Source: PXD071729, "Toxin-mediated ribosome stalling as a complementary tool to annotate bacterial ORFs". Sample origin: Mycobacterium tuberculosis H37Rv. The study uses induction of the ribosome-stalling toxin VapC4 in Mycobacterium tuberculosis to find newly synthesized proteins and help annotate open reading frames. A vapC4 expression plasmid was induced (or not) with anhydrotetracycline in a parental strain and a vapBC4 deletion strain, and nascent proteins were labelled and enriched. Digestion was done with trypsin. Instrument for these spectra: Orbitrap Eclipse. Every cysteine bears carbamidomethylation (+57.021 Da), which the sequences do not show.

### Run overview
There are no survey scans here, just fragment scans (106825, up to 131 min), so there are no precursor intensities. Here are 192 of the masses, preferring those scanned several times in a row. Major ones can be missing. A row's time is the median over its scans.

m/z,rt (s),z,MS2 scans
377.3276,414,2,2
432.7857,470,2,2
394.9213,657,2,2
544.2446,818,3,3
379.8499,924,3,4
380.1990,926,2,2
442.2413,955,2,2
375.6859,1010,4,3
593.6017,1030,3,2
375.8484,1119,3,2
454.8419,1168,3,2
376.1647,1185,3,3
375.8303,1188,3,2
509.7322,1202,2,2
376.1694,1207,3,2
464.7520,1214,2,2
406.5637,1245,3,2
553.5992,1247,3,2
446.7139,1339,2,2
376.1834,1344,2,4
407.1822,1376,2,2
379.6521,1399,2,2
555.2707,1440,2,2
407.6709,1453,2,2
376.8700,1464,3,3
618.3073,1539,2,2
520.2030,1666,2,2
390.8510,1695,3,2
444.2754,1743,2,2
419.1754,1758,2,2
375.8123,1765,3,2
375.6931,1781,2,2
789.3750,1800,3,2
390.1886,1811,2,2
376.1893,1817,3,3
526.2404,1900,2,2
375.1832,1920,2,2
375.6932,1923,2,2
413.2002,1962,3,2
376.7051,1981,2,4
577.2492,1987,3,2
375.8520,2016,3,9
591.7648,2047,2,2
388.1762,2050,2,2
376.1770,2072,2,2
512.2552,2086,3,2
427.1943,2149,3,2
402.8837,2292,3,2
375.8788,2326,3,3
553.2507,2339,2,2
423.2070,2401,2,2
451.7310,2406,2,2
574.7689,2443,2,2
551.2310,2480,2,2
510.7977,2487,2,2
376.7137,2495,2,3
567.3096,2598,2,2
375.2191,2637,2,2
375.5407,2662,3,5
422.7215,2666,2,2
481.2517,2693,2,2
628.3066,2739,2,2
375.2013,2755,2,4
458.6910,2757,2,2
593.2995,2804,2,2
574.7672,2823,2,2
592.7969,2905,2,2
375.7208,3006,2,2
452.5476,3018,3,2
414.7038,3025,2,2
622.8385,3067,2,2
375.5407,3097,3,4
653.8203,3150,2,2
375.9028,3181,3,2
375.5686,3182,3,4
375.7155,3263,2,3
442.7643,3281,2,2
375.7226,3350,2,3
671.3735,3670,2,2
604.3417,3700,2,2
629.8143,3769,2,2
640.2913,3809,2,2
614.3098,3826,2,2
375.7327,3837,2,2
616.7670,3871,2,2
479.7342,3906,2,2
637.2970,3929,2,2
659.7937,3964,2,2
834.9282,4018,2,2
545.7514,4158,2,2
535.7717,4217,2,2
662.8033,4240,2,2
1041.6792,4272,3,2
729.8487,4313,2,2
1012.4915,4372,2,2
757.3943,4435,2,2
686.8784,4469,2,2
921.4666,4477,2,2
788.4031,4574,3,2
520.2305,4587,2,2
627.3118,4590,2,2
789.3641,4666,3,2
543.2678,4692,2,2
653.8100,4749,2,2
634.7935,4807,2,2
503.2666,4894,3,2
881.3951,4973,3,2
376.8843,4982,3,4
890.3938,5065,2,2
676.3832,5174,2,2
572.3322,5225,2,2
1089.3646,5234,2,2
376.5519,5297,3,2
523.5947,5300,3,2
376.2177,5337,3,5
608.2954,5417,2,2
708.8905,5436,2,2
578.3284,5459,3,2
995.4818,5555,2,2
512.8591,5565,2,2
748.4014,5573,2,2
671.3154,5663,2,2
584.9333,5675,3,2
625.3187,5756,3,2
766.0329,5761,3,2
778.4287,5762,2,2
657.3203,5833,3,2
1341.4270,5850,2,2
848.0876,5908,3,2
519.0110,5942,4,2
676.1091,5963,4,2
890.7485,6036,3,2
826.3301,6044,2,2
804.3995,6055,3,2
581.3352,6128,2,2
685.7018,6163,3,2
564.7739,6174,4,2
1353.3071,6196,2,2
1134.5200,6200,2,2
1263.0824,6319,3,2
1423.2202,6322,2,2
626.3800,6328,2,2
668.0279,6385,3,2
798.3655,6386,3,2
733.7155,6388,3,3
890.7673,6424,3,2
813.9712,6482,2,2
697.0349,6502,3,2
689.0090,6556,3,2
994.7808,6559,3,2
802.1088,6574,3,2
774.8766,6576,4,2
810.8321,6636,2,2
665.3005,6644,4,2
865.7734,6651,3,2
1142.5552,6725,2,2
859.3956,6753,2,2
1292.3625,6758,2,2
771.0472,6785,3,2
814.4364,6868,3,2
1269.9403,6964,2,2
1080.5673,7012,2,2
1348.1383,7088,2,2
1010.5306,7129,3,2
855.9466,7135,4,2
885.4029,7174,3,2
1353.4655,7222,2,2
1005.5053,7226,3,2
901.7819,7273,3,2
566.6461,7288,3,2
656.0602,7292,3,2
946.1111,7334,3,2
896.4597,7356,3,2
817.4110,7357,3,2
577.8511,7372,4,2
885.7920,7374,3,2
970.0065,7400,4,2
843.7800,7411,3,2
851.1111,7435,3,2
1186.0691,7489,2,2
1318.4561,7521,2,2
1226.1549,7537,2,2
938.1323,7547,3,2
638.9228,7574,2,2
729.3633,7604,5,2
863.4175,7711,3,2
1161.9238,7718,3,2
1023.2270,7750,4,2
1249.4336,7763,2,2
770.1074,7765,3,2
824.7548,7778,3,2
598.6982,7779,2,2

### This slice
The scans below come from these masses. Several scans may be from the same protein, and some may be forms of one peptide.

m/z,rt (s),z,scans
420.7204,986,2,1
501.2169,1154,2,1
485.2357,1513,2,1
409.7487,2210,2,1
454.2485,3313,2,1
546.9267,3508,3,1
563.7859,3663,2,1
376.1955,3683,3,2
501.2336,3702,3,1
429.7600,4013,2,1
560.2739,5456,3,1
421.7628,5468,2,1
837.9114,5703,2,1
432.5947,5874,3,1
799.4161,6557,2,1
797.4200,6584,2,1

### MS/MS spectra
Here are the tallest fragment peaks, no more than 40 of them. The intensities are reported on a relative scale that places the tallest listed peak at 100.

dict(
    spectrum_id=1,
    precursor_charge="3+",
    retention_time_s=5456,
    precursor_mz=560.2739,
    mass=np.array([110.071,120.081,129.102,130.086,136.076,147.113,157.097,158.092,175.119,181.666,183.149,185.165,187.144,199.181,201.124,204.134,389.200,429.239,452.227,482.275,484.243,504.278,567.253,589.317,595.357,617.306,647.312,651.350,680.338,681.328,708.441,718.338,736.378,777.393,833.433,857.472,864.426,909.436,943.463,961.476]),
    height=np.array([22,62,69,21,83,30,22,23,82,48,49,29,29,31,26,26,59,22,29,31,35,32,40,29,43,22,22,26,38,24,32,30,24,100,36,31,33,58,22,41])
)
Interpretation: PLSGEYAPSPLDW(+3.99)SR (confidence 90%)
Ions assigned:
immonium Y: 136.08
y(1)-NH3: 158.09
y(1): 175.12
a(2): 183.15
int(LS): 201.12
y(6)²⁺: 389.20
y(3): 452.23
b(5): 484.24
y(4): 567.25
b(6): 647.31
y(5): 680.34
b(7): 718.34
y(6): 777.39
y(7): 864.43
y(8)-H2O: 943.46
y(8): 961.48

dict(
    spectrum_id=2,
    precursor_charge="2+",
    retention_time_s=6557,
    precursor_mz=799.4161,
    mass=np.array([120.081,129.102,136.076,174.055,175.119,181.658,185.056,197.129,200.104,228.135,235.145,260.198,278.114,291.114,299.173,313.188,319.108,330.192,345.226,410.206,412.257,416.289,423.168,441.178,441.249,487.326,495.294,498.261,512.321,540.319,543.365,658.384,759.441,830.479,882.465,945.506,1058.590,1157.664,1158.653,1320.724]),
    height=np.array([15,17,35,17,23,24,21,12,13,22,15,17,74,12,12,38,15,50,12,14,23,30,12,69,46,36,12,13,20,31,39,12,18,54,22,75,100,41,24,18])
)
Interpretation: SW(+3.99)YVIDATDVVLGR (confidence 90%)
Ions assigned:
immonium Y: 136.08
y(1): 175.12
b(2): 278.11
y(3): 345.23
b(3)-H2O: 423.17
b(3): 441.18
y(5): 543.37
y(6): 658.38
y(7): 759.44
y(8): 830.48
y(9): 945.51
y(10): 1058.59
y(11): 1157.66
y(12): 1320.72

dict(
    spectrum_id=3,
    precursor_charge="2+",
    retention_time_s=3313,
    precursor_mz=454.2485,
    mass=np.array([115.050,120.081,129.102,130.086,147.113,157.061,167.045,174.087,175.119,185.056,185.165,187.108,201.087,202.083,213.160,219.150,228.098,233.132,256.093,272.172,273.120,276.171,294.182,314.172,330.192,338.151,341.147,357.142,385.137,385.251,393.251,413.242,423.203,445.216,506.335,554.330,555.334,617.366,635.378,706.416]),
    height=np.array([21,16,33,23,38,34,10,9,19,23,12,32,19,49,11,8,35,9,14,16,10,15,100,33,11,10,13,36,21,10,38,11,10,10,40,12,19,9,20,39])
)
Interpretation: SNAEIVFK (confidence 99%)
Ions assigned:
immonium F: 120.08
y(1)-H2O: 129.10
y(1)-NH3: 130.09
y(1): 147.11
a(2): 174.09
b(2)-NH3: 185.06
int(IV-CO): 185.17
int(AE): 201.09
b(2): 202.08
int(IV): 213.16
b(3)-NH3: 256.09
b(3): 273.12
y(2)-H2O: 276.17
y(2): 294.18
int(AEI): 314.17
b(4)-NH3: 385.14
y(3): 393.25
int(AEIV): 413.24
y(4): 506.34
y(5)-H2O: 617.37
y(5): 635.38
y(6): 706.42

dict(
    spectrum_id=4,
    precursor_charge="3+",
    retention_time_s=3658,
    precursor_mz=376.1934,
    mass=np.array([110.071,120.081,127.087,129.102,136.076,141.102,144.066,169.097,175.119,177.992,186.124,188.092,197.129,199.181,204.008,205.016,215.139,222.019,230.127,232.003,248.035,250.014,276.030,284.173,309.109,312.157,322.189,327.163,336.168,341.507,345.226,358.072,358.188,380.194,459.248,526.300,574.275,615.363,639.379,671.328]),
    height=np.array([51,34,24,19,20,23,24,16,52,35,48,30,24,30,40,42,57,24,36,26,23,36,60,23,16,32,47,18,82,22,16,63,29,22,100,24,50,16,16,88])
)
Interpretation: NVEIPDHFR (confidence 99%)
Ions assigned:
immonium H: 110.07
immonium F: 120.08
y(1): 175.12
a(2): 186.12
y(3)²⁺: 230.13
y(2): 322.19
y(5)-H2O²⁺: 327.16
y(5)²⁺: 336.17
y(3): 459.25
y(4): 574.28
y(5): 671.33

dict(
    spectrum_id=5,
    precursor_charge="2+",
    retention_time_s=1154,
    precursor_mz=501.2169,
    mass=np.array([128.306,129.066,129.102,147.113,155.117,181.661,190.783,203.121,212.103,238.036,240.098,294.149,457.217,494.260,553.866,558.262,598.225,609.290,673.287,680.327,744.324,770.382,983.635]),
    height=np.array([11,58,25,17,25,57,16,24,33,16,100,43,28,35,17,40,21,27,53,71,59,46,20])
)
Interpretation: EQADTYM(+15.99)K (confidence 99%)
Ions assigned:
y(1)-H2O: 129.10
y(1): 147.11
b(2)-H2O: 240.10
y(2): 294.15
y(3): 457.22
y(4)-CH4SO: 494.26
y(4): 558.26
y(5)-CH4SO: 609.29
y(5): 673.29
y(6)-CH4SO: 680.33
y(6): 744.32

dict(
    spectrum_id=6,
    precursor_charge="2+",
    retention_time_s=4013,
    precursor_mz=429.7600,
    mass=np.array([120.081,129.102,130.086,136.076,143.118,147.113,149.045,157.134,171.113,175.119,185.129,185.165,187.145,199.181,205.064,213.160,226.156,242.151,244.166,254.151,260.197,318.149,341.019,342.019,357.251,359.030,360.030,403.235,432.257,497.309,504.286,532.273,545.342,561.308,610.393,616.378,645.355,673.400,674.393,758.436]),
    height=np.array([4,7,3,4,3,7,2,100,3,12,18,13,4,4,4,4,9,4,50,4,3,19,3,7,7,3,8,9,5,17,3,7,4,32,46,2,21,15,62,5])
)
Interpretation: AILGM(+15.99)LPK (confidence 99%)
Ions assigned:
y(1)-H2O: 129.10
y(1)-NH3: 130.09
int(LG-CO): 143.12
y(1): 147.11
a(2): 157.13
int(LG): 171.11
b(2): 185.13
int(GM(+15.99)): 205.06
y(2)-H2O: 226.16
y(2): 244.17
int(LGM(+15.99)): 318.15
y(3): 357.25
y(5)-CH4SO: 497.31
y(4): 504.29
y(5): 561.31
y(6)-CH4SO: 610.39
y(6): 674.39

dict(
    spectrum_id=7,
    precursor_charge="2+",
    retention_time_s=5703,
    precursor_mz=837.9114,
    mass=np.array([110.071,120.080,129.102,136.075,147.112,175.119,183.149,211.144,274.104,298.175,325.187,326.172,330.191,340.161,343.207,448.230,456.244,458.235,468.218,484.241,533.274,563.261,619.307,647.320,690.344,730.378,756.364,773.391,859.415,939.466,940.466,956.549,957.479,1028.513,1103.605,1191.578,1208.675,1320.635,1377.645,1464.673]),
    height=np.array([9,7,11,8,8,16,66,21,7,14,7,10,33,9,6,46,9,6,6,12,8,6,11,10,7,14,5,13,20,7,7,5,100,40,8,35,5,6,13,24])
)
Against scan 1, this peptide measures about 3.99 Da lighter. The peaks in common include scan 1's b(5) and y(1). Shifted by that mass: that scan's y(3) to 448.23, y(4) to 563.26, y(6) to 773.39, y(8) to 957.48.
Interpretation: PLSGEYAPSPLDWSR (confidence 99%)
Ions assigned:
immonium Y: 136.08
y(1): 175.12
a(2): 183.15
b(2): 211.14
int(SGE): 274.10
b(3): 298.18
int(PLD): 326.17
y(3): 448.23
a(5): 456.24
b(5): 484.24
y(4): 563.26
y(6)-NH3: 756.36
y(6): 773.39
y(8)-H2O: 939.47
y(8)-H2O isotope: 940.47
y(8): 957.48
y(9): 1028.51
y(10): 1191.58
y(12): 1377.65
y(13): 1464.67

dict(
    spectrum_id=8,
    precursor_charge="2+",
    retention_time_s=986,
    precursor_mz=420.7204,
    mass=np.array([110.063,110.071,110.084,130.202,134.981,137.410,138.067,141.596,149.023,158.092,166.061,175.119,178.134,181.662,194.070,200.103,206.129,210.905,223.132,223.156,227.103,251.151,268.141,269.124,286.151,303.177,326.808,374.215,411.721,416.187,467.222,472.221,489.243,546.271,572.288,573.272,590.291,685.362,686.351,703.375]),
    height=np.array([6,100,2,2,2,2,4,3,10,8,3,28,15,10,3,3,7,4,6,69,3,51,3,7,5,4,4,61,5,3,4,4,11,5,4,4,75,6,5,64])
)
Interpretation: HLTDAQR (confidence 99%)
Ions assigned:
immonium H: 110.07
y(1)-NH3: 158.09
y(1): 175.12
int(AQ): 200.10
a(2): 223.16
b(2): 251.15
y(2)-NH3: 286.15
y(2): 303.18
y(3): 374.22
b(4): 467.22
y(4)-NH3: 472.22
y(4): 489.24
y(5): 590.29
y(6)-H2O: 685.36
y(6)-NH3: 686.35
y(6): 703.38

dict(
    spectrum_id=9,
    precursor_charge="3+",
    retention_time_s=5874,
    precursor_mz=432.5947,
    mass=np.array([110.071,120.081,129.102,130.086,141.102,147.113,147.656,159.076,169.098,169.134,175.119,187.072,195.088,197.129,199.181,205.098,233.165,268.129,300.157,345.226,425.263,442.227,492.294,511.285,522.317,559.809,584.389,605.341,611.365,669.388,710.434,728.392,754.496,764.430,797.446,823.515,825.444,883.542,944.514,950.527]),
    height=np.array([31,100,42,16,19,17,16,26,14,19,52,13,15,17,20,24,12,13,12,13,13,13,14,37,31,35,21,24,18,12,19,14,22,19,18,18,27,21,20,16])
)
Interpretation: DALIEGLALKPR (confidence 99%)
Ions assigned:
a(2): 159.08
y(1): 175.12
b(2): 187.07
b(3): 300.16
y(5): 584.39
y(7): 754.50
y(8): 883.54

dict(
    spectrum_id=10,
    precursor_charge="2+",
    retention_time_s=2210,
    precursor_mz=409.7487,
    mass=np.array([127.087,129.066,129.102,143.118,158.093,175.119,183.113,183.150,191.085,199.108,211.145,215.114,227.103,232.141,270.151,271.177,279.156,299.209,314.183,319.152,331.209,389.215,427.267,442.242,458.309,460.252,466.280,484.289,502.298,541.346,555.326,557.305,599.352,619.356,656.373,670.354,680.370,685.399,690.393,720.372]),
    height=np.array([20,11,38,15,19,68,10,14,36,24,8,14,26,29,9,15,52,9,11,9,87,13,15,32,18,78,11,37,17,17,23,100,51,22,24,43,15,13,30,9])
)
Interpretation: KAFSPIR (confidence 98%)
Ions assigned:
y(1)-NH3: 158.09
y(1): 175.12
b(2)-NH3: 183.11
y(2)-NH3: 271.18
b(6)-NH3²⁺: 314.18
y(5): 619.36
y(6): 690.39

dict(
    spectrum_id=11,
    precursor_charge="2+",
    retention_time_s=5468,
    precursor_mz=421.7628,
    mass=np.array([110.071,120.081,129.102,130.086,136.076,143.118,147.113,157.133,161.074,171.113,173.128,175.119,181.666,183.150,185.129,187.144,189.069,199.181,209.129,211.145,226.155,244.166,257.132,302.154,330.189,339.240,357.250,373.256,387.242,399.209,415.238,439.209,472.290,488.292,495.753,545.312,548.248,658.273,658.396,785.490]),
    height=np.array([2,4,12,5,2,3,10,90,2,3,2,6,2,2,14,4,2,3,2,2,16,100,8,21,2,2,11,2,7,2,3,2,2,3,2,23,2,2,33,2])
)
Relative to scan 6, this peptide measures about 15.99 Da lighter. Shared peaks include scan 6's b(2), y(1), y(2) and y(3). Shifted by that mass: scan 6's y(4) to 488.29, y(5) to 545.31, y(6) to 658.40.
Interpretation: AILGMLPK (confidence 99%)
Ions assigned:
y(1)-H2O: 129.10
y(1)-NH3: 130.09
int(LG-CO): 143.12
y(1): 147.11
a(2): 157.13
int(GM-CO): 161.07
int(LG): 171.11
int(LP-CO): 183.15
b(2): 185.13
int(GM): 189.07
int(LP): 211.15
y(2)-H2O: 226.16
y(2): 244.17
int(LGM): 302.15
y(3)-H2O: 339.24
y(3): 357.25
int(GMLP): 399.21
int(ILGM): 415.24
y(4): 488.29
y(5): 545.31
y(6): 658.40

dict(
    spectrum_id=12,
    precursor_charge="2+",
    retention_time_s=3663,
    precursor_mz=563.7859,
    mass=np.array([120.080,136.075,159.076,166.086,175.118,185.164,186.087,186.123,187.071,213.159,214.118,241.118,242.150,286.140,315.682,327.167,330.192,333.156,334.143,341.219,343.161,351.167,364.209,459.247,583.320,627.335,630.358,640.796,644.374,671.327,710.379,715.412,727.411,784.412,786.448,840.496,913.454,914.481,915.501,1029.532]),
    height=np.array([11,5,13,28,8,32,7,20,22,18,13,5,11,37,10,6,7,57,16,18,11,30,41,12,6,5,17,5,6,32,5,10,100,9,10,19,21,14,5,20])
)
Same neutral mass as scan 4, at another charge and at about the same time. Recurring here: scan 4's y(1), y(3) and y(5).
Interpretation: NVEIPDHFR (confidence 99%)
Ions assigned:
immonium F: 120.08
y(1): 175.12
a(2): 186.12
b(2): 214.12
b(3): 343.16
y(3): 459.25
y(5): 671.33
y(6): 784.41
y(7): 913.45
Probably co-isolated: DAVLPPTVSAR [z=2] - b(2) 187.07, b(3) 286.14, y(6) 630.36, y(7) 727.41, y(8) 840.50

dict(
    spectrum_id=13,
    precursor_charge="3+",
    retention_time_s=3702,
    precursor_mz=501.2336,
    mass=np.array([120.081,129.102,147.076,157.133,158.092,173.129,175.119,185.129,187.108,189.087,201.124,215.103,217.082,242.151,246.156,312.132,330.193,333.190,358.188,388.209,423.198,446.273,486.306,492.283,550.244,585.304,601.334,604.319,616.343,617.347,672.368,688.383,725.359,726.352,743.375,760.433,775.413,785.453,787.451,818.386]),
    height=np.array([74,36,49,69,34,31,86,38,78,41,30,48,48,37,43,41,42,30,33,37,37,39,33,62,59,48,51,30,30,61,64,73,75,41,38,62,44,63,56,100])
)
Interpretation: DHVAPGFDLSQCR (confidence 90%)
Ions assigned:
immonium F: 120.08
y(1)-NH3: 158.09
y(1): 175.12
b(4): 423.20
y(4): 550.24

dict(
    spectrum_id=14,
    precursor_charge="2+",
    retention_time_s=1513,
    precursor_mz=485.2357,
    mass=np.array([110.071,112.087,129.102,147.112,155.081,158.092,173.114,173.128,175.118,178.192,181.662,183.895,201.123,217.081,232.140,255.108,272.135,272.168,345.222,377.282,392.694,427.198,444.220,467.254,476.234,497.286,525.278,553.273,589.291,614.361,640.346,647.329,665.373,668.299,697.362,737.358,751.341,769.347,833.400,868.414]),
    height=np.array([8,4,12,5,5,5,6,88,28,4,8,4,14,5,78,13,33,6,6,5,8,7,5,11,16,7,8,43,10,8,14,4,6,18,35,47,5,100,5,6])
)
Interpretation: TVTDSQYR (confidence 99%)
Ions assigned:
immonium R-NH3: 112.09
y(1)-NH3: 158.09
a(2): 173.13
y(1): 175.12
b(2): 201.12
int(TD): 217.08
p-H2O²⁺: 476.23
y(4): 553.27
y(5): 668.30
y(6)-H2O: 751.34
y(6): 769.35
y(7): 868.41
Probably co-isolated: RDPGVPDGR [z=2] - y(2) 232.14, b(2) 272.14, y(4) 444.22, b(5) 525.28, y(7) 697.36, b(7) 737.36

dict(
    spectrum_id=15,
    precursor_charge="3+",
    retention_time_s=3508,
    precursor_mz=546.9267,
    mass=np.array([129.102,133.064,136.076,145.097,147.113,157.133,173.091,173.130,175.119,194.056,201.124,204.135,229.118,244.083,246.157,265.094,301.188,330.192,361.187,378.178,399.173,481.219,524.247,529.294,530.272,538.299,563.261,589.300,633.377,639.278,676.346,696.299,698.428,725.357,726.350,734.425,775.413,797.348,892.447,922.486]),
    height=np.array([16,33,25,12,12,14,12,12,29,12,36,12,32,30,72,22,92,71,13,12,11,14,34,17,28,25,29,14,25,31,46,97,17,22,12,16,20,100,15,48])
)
Interpretation: VELQDGTVTGDYDAR (confidence 99%)
Ions assigned:
immonium Y: 136.08
y(1): 175.12
a(2): 201.12
b(2): 229.12
y(2): 246.16
y(3): 361.19
y(7)²⁺: 399.17
y(4): 524.25
y(5): 639.28
y(6): 696.30
b(7)-H2O: 725.36
y(7): 797.35

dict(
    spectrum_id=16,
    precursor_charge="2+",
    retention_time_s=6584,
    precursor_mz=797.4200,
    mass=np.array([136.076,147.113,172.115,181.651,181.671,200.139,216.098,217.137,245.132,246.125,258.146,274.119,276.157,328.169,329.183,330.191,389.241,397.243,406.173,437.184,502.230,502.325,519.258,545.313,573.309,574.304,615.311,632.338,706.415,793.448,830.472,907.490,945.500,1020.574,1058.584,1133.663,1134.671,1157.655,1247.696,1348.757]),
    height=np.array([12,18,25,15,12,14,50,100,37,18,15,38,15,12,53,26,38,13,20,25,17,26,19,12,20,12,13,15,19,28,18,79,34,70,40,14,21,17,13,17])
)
Compared with scan 2, this peptide measures about 3.99 Da lighter. The peaks in common include that scan's y(8), y(9), y(10) and y(11). Shifted by that mass: scan 2's b(2) to 274.12, b(3) to 437.18.
Interpretation: SWYVIDATDVVLGR (confidence 90%)
Ions assigned:
immonium Y: 136.08
a(2): 246.13
b(2): 274.12
b(3): 437.18
y(8): 830.47
y(9): 945.50
y(10): 1058.58
y(11): 1157.66
Probably co-isolated: MLTNLINSGFILEK [z=2] - y(1) 147.11, b(2) 245.13, y(2) 276.16, y(3) 389.24, y(4) 502.33, b(5) 573.31, y(6) 706.42, y(7) 793.45, y(8) 907.49, y(9) 1020.57, y(10) 1133.66, y(11) 1247.70, y(12) 1348.76

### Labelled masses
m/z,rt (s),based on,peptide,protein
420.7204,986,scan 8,HLTDAQR,gltX
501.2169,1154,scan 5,EQADTYM(+15.99)K,Rv1558
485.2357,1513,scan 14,TVTDSQYR,gmhA
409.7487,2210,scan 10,KAFSPIR,gltX
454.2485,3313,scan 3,SNAEIVFK,hpf
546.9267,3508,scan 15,VELQDGTVTGDYDAR,Rv1558
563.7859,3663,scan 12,NVEIPDHFR,hpf
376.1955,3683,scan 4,NVEIPDHFR,hpf
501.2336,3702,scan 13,DHVAPGFDLSQCR,Rv2575
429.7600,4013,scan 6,AILGM(+15.99)LPK,rplM
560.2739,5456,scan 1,PLSGEYAPSPLDW(+3.99)SR,Rv1558
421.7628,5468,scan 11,AILGMLPK,rplM
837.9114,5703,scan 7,PLSGEYAPSPLDWSR,Rv1558
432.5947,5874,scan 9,DALIEGLALKPR,gltX
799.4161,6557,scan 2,SW(+3.99)YVIDATDVVLGR,rplM
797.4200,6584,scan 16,SWYVIDATDVVLGR,rplM

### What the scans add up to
- Scans 1, 5, 7 and 15: 3 peptides of F420H(2)-dependent quinone reductase Rv1558 (Rv1558, P9WP11). These scans cover residues 2-24 and 90-104 of its 148 residues.
- Scans 2, 6, 11 and 16: 2 peptides of Large ribosomal subunit protein uL13 (rplM, P9WHE1). These scans cover residues 14-27 and 104-111 of its 147 residues.
- Scans 3, 4 and 12: 2 peptides of Ribosome hibernation promotion factor (hpf, O05886). These scans cover residues 17-24 and 27-35 of its 219 residues.
- Scans 8, 9 and 10: 3 peptides of Glutamate--tRNA ligase (gltX, P9WFV9). These scans cover residues 138-144 and 434-452 of its 490 residues.